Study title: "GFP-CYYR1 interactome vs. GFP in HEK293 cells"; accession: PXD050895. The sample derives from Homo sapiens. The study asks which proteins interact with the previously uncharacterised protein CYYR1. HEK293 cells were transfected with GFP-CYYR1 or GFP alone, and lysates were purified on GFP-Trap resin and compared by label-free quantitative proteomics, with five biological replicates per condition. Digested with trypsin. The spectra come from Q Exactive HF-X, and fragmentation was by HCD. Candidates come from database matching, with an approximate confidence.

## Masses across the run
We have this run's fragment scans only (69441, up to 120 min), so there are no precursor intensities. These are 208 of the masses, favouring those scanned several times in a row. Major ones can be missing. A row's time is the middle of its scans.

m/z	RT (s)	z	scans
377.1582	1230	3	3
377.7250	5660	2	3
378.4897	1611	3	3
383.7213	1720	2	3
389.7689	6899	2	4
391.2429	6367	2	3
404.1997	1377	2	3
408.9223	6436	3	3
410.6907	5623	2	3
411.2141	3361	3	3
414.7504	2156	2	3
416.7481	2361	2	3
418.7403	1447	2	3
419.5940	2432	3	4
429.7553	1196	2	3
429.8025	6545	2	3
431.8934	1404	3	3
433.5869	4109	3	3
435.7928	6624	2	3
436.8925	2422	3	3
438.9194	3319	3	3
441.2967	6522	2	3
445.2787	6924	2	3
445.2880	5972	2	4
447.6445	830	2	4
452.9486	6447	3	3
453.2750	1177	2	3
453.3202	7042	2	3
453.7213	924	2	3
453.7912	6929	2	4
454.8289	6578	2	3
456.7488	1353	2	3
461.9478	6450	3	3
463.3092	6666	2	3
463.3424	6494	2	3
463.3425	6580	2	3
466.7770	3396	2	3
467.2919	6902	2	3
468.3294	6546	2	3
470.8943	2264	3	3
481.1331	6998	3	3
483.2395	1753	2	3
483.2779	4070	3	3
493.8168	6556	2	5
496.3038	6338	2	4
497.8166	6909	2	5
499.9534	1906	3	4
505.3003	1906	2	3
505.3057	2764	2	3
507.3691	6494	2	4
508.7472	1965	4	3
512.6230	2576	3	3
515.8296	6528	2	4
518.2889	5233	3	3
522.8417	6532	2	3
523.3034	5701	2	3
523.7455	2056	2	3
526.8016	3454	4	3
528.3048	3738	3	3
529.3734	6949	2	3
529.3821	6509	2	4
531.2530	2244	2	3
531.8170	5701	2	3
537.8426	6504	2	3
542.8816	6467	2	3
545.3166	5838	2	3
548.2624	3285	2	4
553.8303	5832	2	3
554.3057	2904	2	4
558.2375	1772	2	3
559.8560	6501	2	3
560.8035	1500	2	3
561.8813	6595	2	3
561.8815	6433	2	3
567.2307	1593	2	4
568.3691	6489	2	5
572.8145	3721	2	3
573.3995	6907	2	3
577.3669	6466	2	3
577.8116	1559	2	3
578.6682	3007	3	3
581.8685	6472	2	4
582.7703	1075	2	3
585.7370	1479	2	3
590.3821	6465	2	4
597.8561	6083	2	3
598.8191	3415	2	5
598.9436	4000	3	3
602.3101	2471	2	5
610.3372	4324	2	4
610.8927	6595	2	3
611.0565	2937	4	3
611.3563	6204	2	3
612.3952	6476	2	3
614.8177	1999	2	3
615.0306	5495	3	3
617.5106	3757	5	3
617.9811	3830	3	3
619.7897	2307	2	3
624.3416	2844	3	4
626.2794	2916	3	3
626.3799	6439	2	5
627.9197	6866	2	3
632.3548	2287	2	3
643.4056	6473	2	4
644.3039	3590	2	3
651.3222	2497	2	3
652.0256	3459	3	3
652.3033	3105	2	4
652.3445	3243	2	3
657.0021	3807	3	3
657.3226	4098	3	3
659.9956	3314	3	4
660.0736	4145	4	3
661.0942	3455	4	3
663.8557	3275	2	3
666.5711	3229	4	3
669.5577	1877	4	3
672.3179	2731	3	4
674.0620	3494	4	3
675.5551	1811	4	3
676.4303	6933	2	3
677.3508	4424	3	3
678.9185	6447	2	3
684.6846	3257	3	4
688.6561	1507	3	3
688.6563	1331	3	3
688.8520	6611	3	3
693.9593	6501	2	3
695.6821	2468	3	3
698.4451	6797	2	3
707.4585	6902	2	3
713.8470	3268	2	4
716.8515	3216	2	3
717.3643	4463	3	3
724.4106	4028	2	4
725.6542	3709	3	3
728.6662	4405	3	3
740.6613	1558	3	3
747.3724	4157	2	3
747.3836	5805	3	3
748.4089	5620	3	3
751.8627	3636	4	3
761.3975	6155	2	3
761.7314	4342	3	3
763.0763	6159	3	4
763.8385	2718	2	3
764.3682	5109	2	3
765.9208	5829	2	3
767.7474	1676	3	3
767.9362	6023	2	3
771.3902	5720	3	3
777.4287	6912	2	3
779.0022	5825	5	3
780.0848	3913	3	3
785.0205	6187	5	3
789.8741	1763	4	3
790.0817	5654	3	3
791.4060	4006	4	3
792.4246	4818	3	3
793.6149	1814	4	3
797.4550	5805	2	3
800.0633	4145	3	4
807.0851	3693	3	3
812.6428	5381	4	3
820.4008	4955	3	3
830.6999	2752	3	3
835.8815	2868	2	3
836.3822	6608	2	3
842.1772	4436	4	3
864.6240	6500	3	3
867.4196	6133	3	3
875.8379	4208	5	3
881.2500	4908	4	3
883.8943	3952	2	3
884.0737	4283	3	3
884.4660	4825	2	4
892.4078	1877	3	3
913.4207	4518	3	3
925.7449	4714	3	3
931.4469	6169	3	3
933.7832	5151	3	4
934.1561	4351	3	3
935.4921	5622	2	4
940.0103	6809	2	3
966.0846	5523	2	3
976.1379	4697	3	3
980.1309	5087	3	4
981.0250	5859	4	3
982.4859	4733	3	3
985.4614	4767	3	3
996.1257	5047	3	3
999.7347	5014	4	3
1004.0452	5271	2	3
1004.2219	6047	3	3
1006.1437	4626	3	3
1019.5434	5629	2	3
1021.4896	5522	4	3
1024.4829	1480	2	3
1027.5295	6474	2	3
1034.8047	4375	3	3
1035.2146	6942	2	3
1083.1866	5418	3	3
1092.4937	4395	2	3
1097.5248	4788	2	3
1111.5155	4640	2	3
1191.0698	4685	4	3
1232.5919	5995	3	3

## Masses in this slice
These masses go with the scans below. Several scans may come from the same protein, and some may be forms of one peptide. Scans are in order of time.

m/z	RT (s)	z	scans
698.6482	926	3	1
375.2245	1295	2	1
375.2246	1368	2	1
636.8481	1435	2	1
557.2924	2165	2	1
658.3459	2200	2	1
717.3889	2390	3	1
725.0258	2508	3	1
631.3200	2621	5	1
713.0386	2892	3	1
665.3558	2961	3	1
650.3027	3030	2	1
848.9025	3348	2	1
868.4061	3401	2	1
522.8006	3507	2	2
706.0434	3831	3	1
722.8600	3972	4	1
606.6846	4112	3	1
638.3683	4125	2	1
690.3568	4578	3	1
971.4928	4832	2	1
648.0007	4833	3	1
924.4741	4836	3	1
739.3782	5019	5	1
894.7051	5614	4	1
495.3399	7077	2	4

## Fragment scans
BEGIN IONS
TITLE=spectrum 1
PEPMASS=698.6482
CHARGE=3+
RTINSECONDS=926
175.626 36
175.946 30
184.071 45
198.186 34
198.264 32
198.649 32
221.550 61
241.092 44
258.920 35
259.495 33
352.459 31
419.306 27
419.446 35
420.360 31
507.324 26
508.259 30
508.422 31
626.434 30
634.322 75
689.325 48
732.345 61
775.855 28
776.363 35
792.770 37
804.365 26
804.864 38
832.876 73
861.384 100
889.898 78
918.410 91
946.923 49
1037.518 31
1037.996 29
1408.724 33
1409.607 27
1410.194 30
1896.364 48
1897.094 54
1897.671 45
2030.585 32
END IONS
Assignments: -
Interpretation: no reliable match

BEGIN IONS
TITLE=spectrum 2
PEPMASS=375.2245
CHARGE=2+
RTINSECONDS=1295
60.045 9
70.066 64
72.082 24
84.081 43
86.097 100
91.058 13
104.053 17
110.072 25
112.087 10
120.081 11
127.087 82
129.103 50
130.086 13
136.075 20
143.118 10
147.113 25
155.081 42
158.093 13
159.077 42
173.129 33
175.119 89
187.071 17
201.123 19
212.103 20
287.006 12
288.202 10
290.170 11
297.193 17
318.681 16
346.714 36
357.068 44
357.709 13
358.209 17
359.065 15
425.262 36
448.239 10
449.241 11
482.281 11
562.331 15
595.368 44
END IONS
Assignments:
imm P 70.066
imm L/I 86.097
imm H 110.072
imm R-NH3 112.087
a2+ 127.087
b2+ 155.081
y2+ 288.202
y3+ 425.262
y4+ 482.281
y5+ 595.368
Interpretation: PGLGHRL [45%]; or PGGLLHR [10%]

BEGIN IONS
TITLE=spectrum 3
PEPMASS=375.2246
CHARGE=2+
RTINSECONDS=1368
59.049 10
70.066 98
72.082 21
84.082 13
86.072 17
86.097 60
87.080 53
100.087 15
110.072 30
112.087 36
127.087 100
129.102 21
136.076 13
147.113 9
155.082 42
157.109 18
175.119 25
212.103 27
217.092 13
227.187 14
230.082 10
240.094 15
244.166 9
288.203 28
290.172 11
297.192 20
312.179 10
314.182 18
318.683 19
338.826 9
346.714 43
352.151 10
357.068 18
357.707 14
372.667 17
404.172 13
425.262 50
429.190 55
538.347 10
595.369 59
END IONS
Assignments:
imm P 70.066
imm L/I 86.097
imm H 110.072
imm R-NH3 112.087
a2+ 127.087
b2+ 155.082
y1-H2O+ 157.109
y1+ 175.119
b3+ 212.103
y2+ 312.179
y3+ 425.262
y4+ 538.347
y5+ 595.369
Interpretation: PGGLLHR [90%]
Protein: Neuropeptide FF receptor 1 (NPFFR1, Q9GZQ6)

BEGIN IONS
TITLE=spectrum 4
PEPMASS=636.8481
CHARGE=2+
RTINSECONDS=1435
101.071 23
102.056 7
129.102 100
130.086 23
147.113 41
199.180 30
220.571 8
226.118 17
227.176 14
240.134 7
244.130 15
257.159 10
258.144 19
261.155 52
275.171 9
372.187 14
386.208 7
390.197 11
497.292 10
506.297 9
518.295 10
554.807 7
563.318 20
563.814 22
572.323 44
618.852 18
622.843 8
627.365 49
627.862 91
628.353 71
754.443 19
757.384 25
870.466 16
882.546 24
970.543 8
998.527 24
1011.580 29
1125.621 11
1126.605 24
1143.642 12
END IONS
Assignments:
imm Q 101.071
imm E 102.056
y1-H2O+ 129.102
y1-NH3+ 130.086
y1+ 147.113
y2-H2O+ 257.159
y2-NH3+ 258.144
y2+ 275.171
b6+ 757.384
b7+ 870.466
b8+ 998.527
Interpretation: RTQLEEIQQK [99%]
Protein: SEC14 domain and spectrin repeat-containing protein 1 (SESTD1, Q86VW0)
Further peaks fit a co-eluting peptide: ILERLEKENK (2+), giving b2+ 227.176, y2+ 261.155, y3+ 390.197, y4+ 518.295, b6+ 754.443, b7+ 882.546, b8+ 1011.580, b9+ 1125.621

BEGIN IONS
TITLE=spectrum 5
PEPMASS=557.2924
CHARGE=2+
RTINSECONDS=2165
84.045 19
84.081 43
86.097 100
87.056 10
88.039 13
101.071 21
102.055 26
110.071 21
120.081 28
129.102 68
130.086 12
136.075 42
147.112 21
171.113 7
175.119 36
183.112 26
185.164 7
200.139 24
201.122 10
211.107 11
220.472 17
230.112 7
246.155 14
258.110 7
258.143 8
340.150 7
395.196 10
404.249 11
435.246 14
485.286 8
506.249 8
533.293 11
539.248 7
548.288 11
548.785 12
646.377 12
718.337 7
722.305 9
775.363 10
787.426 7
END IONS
Assignments:
a1+ 84.045
imm K-NH3 84.081
imm L/I 86.097
imm Q 101.071
imm E 102.055
y1-H2O+ 129.102
y1-NH3+ 130.086
y1+ 147.112
a2+ 183.112
b2+ 211.107
y2-H2O+ 258.143
b3+ 340.150
y3+ 404.249
y4+ 533.293
precursor-H2O++ 548.288
precursor-NH3++ 548.785
y5+ 646.377
Interpretation: (pyro)-QVEQLEKEK [99%]
Protein: Eukaryotic translation initiation factor 3 subunit A (EIF3A, Q14152)

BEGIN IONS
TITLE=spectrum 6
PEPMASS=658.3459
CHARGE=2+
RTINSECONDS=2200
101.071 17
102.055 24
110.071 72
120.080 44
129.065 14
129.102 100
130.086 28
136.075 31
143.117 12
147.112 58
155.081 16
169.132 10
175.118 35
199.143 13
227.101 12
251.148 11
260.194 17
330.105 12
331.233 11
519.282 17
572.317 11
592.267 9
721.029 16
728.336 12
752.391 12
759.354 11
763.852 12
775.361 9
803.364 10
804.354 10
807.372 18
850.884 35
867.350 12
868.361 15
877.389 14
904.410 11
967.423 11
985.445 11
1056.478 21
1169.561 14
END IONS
Assignments:
imm E 102.055
y1-H2O+ 129.102
y1-NH3+ 130.086
y1+ 147.112
y2+ 260.194
y3+ 331.233
y10++ 572.317
b7+ 759.354
b9-H2O+ 967.423
b9+ 985.445
b10+ 1056.478
b11+ 1169.561
Interpretation: GDTDRLTPEALK [90%]
Protein: Arpin (ARPIN, Q7Z6K5)

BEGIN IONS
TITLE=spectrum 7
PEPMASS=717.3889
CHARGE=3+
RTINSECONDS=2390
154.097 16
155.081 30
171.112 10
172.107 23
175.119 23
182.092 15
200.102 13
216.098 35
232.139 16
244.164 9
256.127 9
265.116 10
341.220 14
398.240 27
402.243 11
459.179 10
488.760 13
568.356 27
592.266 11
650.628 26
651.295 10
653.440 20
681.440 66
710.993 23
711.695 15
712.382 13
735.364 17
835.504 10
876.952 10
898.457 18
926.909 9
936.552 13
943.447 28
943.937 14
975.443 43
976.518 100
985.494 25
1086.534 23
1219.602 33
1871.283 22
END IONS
Assignments:
y3++ 171.112
y2+ 244.164
internal-PGT 256.127
y3+ 341.220
y4+ 398.240
b5+ 568.356
a6+ 653.440
b6+ 681.440
y15++ 735.364
b8+ 835.504
b17++ 876.952
y9+ 898.457
b9+ 936.552
y10+ 985.494
y11+ 1086.534
Interpretation: RALLNLPGTQTSGEAKDGPPK [99%]
Protein: Target of EGR1 protein 1 (TOE1, Q96GM8)
Further peaks fit a co-eluting peptide: SQGGEPTYNVAVGR (2+), giving y1+ 175.119, b2+ 216.098, y2+ 232.139, y4+ 402.243, b5+ 459.179, y9+ 976.518, y12+ 1219.602

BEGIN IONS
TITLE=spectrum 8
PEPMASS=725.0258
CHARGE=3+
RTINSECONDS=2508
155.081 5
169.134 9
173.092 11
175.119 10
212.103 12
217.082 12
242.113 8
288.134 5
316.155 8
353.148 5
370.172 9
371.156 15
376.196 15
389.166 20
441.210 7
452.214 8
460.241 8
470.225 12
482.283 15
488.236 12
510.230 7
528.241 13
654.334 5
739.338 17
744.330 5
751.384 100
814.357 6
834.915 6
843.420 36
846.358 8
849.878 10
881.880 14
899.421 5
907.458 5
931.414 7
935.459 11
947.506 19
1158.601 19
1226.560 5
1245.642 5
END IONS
Assignments:
b2-H2O+ 155.081
b2+ 173.092
y1+ 175.119
internal-PN 212.103
internal-SE 217.082
b3-H2O+ 242.113
internal-PGSQ 370.172
b4-H2O+ 371.156
y7++ 376.196
b4+ 389.166
internal-PGSQA 441.210
a5+ 460.241
b5-H2O+ 470.225
y4+ 482.283
b5+ 488.236
internal-PGSQAS 528.241
y6+ 654.334
y7+ 751.384
y17-NH3++ 834.915
y17++ 843.420
y9+ 947.506
y11+ 1158.601
b13+ 1226.560
y12+ 1245.642
Interpretation: ATSEVPGSQASPNPVPGDGLHR [90%]
Protein: Target of EGR1 protein 1 (TOE1, Q96GM8)

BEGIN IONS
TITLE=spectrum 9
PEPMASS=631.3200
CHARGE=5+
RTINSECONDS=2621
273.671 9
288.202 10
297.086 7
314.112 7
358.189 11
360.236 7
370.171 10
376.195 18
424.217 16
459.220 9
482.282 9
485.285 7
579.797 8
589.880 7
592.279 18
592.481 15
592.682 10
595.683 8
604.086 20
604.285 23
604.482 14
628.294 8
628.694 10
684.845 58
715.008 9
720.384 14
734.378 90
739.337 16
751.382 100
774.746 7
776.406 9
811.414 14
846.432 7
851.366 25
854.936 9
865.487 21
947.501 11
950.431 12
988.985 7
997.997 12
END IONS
Relative to scan 8, the neutral mass is about 979.51 Da heavier. Recurring here: scan 8's y4+, y7+, y7++ and y9+.
Assignments:
internal-PGSQ 370.171
y7++ 376.195
y4+ 482.282
y11++ 579.797
b13++ 684.845
b14++ 734.378
y7+ 751.382
b16++ 811.414
b17++ 854.936
y9+ 947.501
b20-H2O++ 988.985
b20++ 997.997
Interpretation: AARPEIADRATSEVPGSQASPNPVPGDGLHR [90%]
Protein: Target of EGR1 protein 1 (TOE1, Q96GM8)

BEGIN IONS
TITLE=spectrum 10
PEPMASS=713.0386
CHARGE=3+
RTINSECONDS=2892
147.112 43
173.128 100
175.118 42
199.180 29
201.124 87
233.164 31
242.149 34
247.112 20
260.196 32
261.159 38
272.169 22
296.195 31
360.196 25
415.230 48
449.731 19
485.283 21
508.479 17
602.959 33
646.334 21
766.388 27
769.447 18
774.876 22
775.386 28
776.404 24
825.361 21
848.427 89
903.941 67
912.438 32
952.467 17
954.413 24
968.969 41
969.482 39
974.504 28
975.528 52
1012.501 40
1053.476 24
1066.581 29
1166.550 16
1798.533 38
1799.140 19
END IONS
Assignments:
y1+ 147.112
a2+ 173.128
b2+ 201.124
internal-LQ 242.149
y2+ 260.196
b3-H2O+ 296.195
y16+++ 646.334
y13-NH3++ 766.388
y13++ 774.876
y14++ 848.427
y15-NH3++ 903.941
y15++ 912.438
y17++ 1012.501
Interpretation: LSLQFEEDKENSSKEILK [90%]
Protein: Kinesin-like protein KIF15 (KIF15, Q9NS87)

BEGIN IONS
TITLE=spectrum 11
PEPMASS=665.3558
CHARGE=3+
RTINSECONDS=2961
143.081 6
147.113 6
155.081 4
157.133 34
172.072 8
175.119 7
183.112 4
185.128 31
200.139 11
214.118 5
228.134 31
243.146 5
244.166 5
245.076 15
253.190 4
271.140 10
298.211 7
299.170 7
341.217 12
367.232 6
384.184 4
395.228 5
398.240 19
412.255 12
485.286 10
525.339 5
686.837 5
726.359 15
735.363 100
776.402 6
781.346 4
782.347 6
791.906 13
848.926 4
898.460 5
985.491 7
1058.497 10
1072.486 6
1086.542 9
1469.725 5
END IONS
Compared with scan 7, the neutral mass is about 156.10 Da lighter. The peaks in common include that scan's y2+, y3+, y4+, y9+, y10+, y11+ and y15++. Moved by the same mass: that scan's b5+ to 412.255 (b4+ here), b6+ to 525.339 (b5+ here).
Assignments:
y1+ 147.113
internal-PG 155.081
a2+ 157.133
b2+ 185.128
internal-AK 200.139
internal-LN 228.134
y2+ 244.166
b3+ 298.211
y3+ 341.217
internal-PGTQ 384.184
b4-NH3+ 395.228
y4+ 398.240
b4+ 412.255
b5+ 525.339
y14++ 686.837
y15-H2O++ 726.359
y15++ 735.363
y16++ 791.906
y17++ 848.926
y9+ 898.460
y10+ 985.491
y11+ 1086.542
y15+ 1469.725
Interpretation: ALLNLPGTQTSGEAKDGPPK [99%]
Protein: Target of EGR1 protein 1 (TOE1, Q96GM8)

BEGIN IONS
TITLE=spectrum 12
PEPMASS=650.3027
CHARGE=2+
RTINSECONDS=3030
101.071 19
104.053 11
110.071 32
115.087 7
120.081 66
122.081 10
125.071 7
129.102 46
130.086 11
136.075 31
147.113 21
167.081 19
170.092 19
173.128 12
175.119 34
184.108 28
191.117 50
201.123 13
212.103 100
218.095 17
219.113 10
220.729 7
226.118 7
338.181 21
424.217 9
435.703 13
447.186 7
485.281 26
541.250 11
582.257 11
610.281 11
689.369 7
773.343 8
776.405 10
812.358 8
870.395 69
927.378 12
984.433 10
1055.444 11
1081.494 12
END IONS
Assignments:
imm F 120.081
y1-H2O+ 129.102
y1-NH3+ 130.086
imm Y 136.075
y1+ 147.113
a2+ 191.117
b2+ 219.113
y3+ 424.217
y7++ 435.703
internal-PYAD 447.186
y9++ 541.250
y5+ 610.281
y6+ 773.343
y7+ 870.395
y8+ 984.433
y9+ 1081.494
Interpretation: AFPNPYADYNK [99%]
Protein: Glutathione S-transferase LANCL1 (LANCL1, O43813)

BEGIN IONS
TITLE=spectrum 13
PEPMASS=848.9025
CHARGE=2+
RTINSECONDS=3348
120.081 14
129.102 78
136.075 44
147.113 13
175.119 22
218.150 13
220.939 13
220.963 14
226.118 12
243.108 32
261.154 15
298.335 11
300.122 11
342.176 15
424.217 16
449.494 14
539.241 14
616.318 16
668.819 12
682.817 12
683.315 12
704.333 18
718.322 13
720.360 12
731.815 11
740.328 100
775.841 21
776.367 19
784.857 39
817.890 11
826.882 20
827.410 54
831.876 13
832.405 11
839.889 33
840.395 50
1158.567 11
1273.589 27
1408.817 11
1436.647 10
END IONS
Relative to scan 12, the neutral mass is about 397.20 Da heavier. Shared peaks include that scan's y1+ and y3+. Shifted by that mass: scan 12's b2+ to 616.318 (b5+ here).
Assignments:
imm F 120.081
y1-H2O+ 129.102
imm Y 136.075
y1+ 147.113
y2+ 261.154
y3+ 424.217
y4+ 539.241
b5+ 616.318
b13++ 775.841
b7+ 827.410
precursor-H2O++ 839.889
precursor-NH3++ 840.395
b10+ 1158.567
b11+ 1273.589
b12+ 1436.647
Interpretation: (ac)-AQRAFPNPYADYNK [90%]
Protein: Glutathione S-transferase LANCL1 (LANCL1, O43813)

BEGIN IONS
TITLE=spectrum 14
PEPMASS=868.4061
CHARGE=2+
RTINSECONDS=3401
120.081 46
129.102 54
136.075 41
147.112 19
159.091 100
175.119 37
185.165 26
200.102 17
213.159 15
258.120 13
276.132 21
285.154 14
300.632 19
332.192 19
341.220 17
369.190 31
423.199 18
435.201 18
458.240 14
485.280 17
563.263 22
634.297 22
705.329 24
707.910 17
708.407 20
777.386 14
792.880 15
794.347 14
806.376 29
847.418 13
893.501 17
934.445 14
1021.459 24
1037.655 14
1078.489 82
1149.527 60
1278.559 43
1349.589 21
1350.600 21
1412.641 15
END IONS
Assignments:
y1+ 175.119
y3-H2O+ 369.190
y4+ 458.240
b12+ 1078.489
y12-NH3+ 1149.527
b14+ 1278.559
b15+ 1349.589
b15+ iso1 1350.600
Interpretation: LCQAPGPAPGGEEAADPR [60%]
Protein: Neuropeptide FF receptor 1 (NPFFR1, Q9GZQ6), if the peptide is right

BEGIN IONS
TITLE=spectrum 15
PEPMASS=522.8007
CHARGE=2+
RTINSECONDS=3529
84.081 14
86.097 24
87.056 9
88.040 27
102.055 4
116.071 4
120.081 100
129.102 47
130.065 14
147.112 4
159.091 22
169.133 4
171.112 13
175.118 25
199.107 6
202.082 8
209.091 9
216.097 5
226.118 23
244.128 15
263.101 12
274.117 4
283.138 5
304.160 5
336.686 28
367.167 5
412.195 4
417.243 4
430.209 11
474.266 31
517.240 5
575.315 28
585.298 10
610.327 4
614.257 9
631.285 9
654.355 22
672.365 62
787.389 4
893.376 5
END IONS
Assignments:
imm K-NH3 84.081
imm L/I 86.097
a1+ 87.056
imm E 102.055
y1-H2O+ 129.102
y1+ 147.112
a2+ 216.097
Interpretation: NEELSVLLK [60%]
Protein: Protein CIP2A (CIP2A, Q8TCG1), if the peptide is right
Further peaks fit a co-eluting peptide: DKWSNFDPTGLER (3+), giving y1+ 175.118, b2+ 244.128, y2+ 304.160, y3+ 417.243, b3+ 430.209, y4+ 474.266, b4+ 517.240, y5+ 575.315, b5+ 631.285, y6+ 672.365, y7+ 787.389, b7+ 893.376

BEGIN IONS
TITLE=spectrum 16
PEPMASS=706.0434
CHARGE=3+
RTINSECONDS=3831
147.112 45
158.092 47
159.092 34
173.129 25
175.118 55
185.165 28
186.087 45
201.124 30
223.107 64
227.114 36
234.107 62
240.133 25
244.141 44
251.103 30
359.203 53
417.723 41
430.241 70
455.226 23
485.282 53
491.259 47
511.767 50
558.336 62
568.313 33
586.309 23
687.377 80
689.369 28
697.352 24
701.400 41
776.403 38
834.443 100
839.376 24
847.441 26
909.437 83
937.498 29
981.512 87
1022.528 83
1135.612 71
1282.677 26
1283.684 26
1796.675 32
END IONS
Assignments:
y1-NH3+ 158.092
y1+ 175.118
b2-NH3+ 227.114
b2+ 244.141
y3+ 359.203
y7++ 417.723
y4+ 430.241
b8++ 455.226
y8++ 491.259
b9++ 511.767
y5+ 558.336
b10++ 568.313
y6+ 687.377
b7-H2O+ 776.403
y7+ 834.443
b8+ 909.437
y8+ 981.512
b9+ 1022.528
b10+ 1135.612
b11+ 1282.677
b11+ iso1 1283.684
Interpretation: SRPPLQDDLLFFEKAPSR [99%]
Protein: Mitochondrial fission regulator 1 (MTFR1, Q15390)

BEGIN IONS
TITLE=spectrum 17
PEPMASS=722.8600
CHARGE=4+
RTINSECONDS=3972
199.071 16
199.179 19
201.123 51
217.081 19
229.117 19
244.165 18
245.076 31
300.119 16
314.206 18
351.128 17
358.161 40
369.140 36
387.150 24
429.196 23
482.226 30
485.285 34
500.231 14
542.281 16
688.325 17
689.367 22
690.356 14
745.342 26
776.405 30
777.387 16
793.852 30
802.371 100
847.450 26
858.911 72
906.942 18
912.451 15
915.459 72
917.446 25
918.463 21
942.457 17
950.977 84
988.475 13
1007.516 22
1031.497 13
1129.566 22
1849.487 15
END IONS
Assignments:
b2-H2O+ 199.071
internal-SL 201.123
b2+ 217.081
internal-LD 229.117
internal-DE 245.076
b3-H2O+ 300.119
internal-SLL 314.206
internal-LDE 358.161
b4-H2O+ 387.150
internal-DELA 429.196
b5-H2O+ 500.231
y12++ 688.325
y5+ 689.367
y13++ 745.342
y14-NH3++ 793.852
y14++ 802.371
y15++ 858.911
y16-NH3++ 906.942
y16++ 915.459
b18-NH3++ 942.457
b18++ 950.977
b9+ 988.475
y18++ 1007.516
y20++ 1129.566
Interpretation: ESTSLLDELALINNGSDKGNQQEKER [90%]
Protein: SEC14 domain and spectrin repeat-containing protein 1 (SESTD1, Q86VW0)

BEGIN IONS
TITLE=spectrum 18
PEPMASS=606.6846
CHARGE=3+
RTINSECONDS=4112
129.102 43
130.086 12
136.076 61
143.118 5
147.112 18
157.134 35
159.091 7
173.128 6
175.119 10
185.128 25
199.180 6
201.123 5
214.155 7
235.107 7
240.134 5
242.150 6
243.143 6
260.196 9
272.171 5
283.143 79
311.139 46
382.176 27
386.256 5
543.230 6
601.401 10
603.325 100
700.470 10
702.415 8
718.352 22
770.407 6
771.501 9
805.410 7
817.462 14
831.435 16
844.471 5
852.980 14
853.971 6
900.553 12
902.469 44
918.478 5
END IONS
Assignments:
y1-H2O+ 129.102
y1-NH3+ 130.086
y1+ 147.112
a2+ 157.134
b2+ 185.128
y2+ 260.196
y7++ 386.256
y5+ 601.401
y6+ 700.470
y12++ 702.415
y7+ 771.501
b7+ 805.410
y14++ 817.462
y15-NH3++ 844.471
y15++ 852.980
y8+ 900.553
Interpretation: IATEKDFLEAVNKVIK [99%]
Protein: 26S proteasome regulatory subunit 7 (PSMC2, P35998)
Further peaks fit a co-eluting peptide: FYALDPSFPR (2+), giving y1+ 175.119, y2+ 272.171, b2+ 311.139, b3+ 382.176, y5+ 603.325, y6+ 718.352, y7+ 831.435, y8+ 902.469

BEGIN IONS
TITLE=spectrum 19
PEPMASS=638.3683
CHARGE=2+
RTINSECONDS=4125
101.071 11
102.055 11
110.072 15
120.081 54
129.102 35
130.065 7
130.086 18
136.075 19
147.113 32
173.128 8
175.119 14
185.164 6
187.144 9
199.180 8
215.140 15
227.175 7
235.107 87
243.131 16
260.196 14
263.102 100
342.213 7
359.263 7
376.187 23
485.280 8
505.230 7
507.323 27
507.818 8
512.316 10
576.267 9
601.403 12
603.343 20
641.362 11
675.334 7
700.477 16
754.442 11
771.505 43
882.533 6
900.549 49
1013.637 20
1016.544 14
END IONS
Compared with scan 18, the neutral mass is about 542.31 Da lighter. The peaks in common include scan 18's y1+, y2+, y5+, y6+, y7+ and y8+. Moved by the same mass: that scan's b7+ to 263.102 (b2+ here).
Assignments:
imm E 102.055
imm F 120.081
y1-H2O+ 129.102
y1-NH3+ 130.086
y1+ 147.113
a2+ 235.107
y2+ 260.196
b2+ 263.102
internal-VNK 342.213
y3+ 359.263
b3+ 376.187
b4+ 505.230
y9++ 507.323
b5+ 576.267
y5+ 601.403
b6+ 675.334
y6+ 700.477
y7+ 771.505
y8-H2O+ 882.533
y8+ 900.549
y9+ 1013.637
b9+ 1016.544
Interpretation: DFLEAVNKVIK [99%]
Protein: 26S proteasome regulatory subunit 7 (PSMC2, P35998)

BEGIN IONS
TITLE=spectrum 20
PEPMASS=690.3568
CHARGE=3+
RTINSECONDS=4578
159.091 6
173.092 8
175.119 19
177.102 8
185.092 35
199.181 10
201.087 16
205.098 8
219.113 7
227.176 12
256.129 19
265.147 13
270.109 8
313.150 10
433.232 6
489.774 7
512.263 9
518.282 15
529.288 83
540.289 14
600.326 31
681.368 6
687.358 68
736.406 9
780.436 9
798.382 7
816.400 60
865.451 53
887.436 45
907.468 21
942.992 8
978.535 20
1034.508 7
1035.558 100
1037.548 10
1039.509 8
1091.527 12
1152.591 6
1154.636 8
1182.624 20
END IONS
Assignments:
imm W 159.091
internal-AE-CO 173.092
y1+ 175.119
internal-GF-CO 177.102
b2+ 185.092
internal-AE 201.087
internal-GF 205.098
internal-FA 219.113
b3+ 256.129
y4++ 265.147
b4+ 313.150
b9++ 433.232
b10++ 489.774
y4-NH3+ 512.263
b11++ 518.282
y4+ 529.288
b6+ 540.289
y5+ 600.326
y6+ 687.358
b8+ 736.406
y7-H2O+ 798.382
y7+ 816.400
b9+ 865.451
y8+ 887.436
y17++ 907.468
y18++ 942.992
b10+ 978.535
y9+ 1034.508
b11+ 1035.558
y10+ 1091.527
a12+ 1154.636
b12+ 1182.624
Interpretation: (ac)-AAAGARPVELGFAESAPAWR [99%]
Protein: Programmed cell death protein 2 (PDCD2, Q16342)

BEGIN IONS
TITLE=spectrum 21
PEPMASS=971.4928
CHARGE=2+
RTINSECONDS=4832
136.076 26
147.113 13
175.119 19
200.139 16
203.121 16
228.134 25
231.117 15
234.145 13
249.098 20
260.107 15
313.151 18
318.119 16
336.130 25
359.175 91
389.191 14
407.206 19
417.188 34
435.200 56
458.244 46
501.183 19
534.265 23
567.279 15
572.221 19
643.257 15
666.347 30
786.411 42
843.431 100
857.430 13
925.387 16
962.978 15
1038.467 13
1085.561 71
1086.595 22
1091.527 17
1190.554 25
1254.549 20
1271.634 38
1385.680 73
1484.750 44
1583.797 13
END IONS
Assignments:
y1+ 175.119
internal-QV-CO 200.139
a2+ 203.121
internal-QV 228.134
b2+ 231.117
internal-MQ 260.107
b3+ 359.175
b4+ 458.244
y7+ 786.411
y8+ 843.431
b7+ 857.430
precursor-NH3++ 962.978
y10+ 1085.561
y11+ 1271.634
y12+ 1385.680
y13+ 1484.750
Interpretation: VMQVVNWLEGPGSEQLR [99%]
Protein: SEC14 domain and spectrin repeat-containing protein 1 (SESTD1, Q86VW0)

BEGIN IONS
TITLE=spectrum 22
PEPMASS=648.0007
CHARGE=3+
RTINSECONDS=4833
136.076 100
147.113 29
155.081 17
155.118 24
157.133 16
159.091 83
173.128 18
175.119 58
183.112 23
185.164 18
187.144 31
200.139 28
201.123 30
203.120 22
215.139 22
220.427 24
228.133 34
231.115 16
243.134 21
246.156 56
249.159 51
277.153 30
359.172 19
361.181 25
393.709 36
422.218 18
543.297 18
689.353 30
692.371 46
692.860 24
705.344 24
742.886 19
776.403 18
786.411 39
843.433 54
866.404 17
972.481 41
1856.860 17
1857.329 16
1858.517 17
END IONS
The same neutral mass as scan 21, at another charge and at about the same time. Recurring here: that scan's b2+, b3+, y1+, y7+ and y8+.
Assignments:
imm W 159.091
y1+ 175.119
a2+ 203.120
b2+ 231.115
b3+ 359.172
y7++ 393.709
y8++ 422.218
y6+ 689.353
y13++ 742.886
y7+ 786.411
y8+ 843.433
y9+ 972.481
Interpretation: VMQVVNWLEGPGSEQLR [99%]
Protein: SEC14 domain and spectrin repeat-containing protein 1 (SESTD1, Q86VW0)

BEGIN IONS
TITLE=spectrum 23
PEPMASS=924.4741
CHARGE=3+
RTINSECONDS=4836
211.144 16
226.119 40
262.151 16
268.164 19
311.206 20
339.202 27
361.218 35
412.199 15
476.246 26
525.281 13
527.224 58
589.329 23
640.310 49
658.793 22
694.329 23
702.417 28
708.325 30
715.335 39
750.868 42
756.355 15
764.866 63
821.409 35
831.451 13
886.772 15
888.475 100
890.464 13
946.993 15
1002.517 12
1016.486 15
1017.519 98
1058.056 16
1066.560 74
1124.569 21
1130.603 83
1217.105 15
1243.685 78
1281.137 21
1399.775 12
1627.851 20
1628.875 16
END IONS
Assignments:
b2+ 211.144
internal-PGA 226.119
y2+ 262.151
b3+ 268.164
a4+ 311.206
b4+ 339.202
y3+ 361.218
internal-PGAW 412.199
y4+ 476.246
b5+ 525.281
internal-PGAWD 527.224
y5+ 589.329
b6+ 640.310
y6+ 702.417
b15++ 715.335
b16-NH3++ 756.355
b16++ 764.866
b17++ 821.409
y7+ 831.451
y26+++ 886.772
y8+ 888.475
y18++ 946.993
b10+ 1016.486
y9+ 1017.519
y21++ 1066.560
y10+ 1130.603
y23++ 1217.105
y11+ 1243.685
y25++ 1281.137
y13+ 1399.775
y16+ 1627.851
Interpretation: LPGAWDPAAHQGGNGVLLEGELIDVSR [99%]
Protein: Arpin (ARPIN, Q7Z6K5)

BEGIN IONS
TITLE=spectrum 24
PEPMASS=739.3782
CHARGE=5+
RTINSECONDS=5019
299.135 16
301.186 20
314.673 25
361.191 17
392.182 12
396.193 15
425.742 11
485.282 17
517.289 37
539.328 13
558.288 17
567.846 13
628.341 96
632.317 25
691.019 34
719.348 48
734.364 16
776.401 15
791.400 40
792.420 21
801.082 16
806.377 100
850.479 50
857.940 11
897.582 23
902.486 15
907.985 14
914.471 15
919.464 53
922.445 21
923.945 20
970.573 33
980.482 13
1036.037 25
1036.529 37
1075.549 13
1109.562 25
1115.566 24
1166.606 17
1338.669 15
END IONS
Assignments:
y2+ 361.191
y4+ 517.289
b9++ 558.288
y5+ 632.317
b17+++ 691.019
y6+ 719.348
b13++ 776.401
y7+ 806.377
b14++ 857.940
b15++ 914.471
y8+ 919.464
b17++ 1036.037
y10+ 1075.549
b18++ 1109.562
b9+ 1115.566
Interpretation: LTTHKEELYPKNPYLQDFLSAEGVLSSDGVWR [90%]
Protein: Protein misato homolog 1 (MSTO1, Q9BUK6)
Further peaks fit a co-eluting peptide: DLYANTVLSGGTTMYPGIADR (3+), giving b3+ 392.182, y6+ 628.341, y7+ 791.400, y8+ 922.445

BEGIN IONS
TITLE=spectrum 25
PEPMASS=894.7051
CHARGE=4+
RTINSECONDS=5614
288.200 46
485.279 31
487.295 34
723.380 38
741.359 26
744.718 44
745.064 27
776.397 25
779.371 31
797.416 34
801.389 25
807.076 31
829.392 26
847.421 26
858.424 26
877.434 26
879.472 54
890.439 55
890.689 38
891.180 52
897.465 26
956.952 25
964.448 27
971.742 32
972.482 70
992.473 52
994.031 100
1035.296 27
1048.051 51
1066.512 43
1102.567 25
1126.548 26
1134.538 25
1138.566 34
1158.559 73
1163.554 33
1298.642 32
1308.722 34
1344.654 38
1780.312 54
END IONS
Assignments:
y5+ 487.295
b14++ 723.380
y12++ 741.359
b22+++ 744.718
y8+ 858.424
b9-H2O+ 879.472
precursor-NH3++++ 890.439
precursor-NH3++++ iso1 890.689
b9+ 897.465
y17++ 956.952
y9+ 972.482
y18++ 992.473
b21++ 1048.051
y20++ 1134.538
y10+ 1158.559
b13+ 1308.722
y11+ 1344.654
Interpretation: (ac)-AGGAREVLTLQLGHFAGFVGAHWWNQQDAALGR [90%]
Protein: Protein misato homolog 1 (MSTO1, Q9BUK6)

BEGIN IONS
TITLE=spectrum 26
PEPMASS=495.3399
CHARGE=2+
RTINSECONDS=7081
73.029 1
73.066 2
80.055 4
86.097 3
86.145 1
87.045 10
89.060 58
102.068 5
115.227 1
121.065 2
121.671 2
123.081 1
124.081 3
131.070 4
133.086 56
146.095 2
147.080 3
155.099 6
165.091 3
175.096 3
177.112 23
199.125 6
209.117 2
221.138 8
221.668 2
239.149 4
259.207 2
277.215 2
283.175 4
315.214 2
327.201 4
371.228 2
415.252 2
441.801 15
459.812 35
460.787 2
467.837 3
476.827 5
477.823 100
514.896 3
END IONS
Assignments: -
Interpretation: no reliable match

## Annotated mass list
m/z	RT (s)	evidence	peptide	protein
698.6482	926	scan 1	no label	-
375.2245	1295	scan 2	PGLGHRL (only a guess)	-
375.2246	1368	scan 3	PGGLLHR	NPFFR1
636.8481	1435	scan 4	RTQLEEIQQK	SESTD1
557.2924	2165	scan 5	(pyro)-QVEQLEKEK	EIF3A
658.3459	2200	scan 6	GDTDRLTPEALK	ARPIN
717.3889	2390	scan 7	RALLNLPGTQTSGEAKDGPPK	TOE1
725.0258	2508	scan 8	ATSEVPGSQASPNPVPGDGLHR	TOE1
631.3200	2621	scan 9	AARPEIADRATSEVPGSQASPNPVPGDGLHR	TOE1
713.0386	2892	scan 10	LSLQFEEDKENSSKEILK	KIF15
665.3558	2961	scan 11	ALLNLPGTQTSGEAKDGPPK	TOE1
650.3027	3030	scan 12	AFPNPYADYNK	LANCL1
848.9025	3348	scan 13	(ac)-AQRAFPNPYADYNK	LANCL1
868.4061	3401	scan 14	LCQAPGPAPGGEEAADPR (uncertain)	NPFFR1, if the peptide is right
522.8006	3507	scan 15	NEELSVLLK (uncertain)	CIP2A, if the peptide is right
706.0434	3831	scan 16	SRPPLQDDLLFFEKAPSR	MTFR1
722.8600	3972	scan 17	ESTSLLDELALINNGSDKGNQQEKER	SESTD1
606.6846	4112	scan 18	IATEKDFLEAVNKVIK	PSMC2
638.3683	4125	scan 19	DFLEAVNKVIK	PSMC2
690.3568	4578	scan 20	(ac)-AAAGARPVELGFAESAPAWR	PDCD2
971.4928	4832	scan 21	VMQVVNWLEGPGSEQLR	SESTD1
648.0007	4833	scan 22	VMQVVNWLEGPGSEQLR	SESTD1
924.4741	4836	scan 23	LPGAWDPAAHQGGNGVLLEGELIDVSR	ARPIN
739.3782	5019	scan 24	LTTHKEELYPKNPYLQDFLSAEGVLSSDGVWR	MSTO1
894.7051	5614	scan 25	(ac)-AGGAREVLTLQLGHFAGFVGAHWWNQQDAALGR	MSTO1
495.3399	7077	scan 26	no label	-

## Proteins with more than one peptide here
- Scans 4, 17, 21 and 22: 3 peptides of SEC14 domain and spectrin repeat-containing protein 1 (SESTD1, Q86VW0). These scans cover residues 169-194 and 271-297 of its 696 residues.
- Scans 6 and 23: 2 peptides of Arpin (ARPIN, Q7Z6K5). These scans cover residues 20-46 and 106-117 of its 226 residues.
- Scans 7, 8, 9 and 11: 4 peptides of Target of EGR1 protein 1 (TOE1, Q96GM8). These scans cover residues 347-367 and 409-439 of its 510 residues.
- Scans 12 and 13: 2 peptides of Glutathione S-transferase LANCL1 (LANCL1, O43813). These scans cover residues 2-15 of its 399 residues.
- Scans 18 and 19: 2 peptides of 26S proteasome regulatory subunit 7 (PSMC2, P35998). These scans cover residues 403-418 of its 433 residues.
- Scans 24 and 25: 2 peptides of Protein misato homolog 1 (MSTO1, Q9BUK6). These scans cover residues 2-34 and 101-132 of its 570 residues.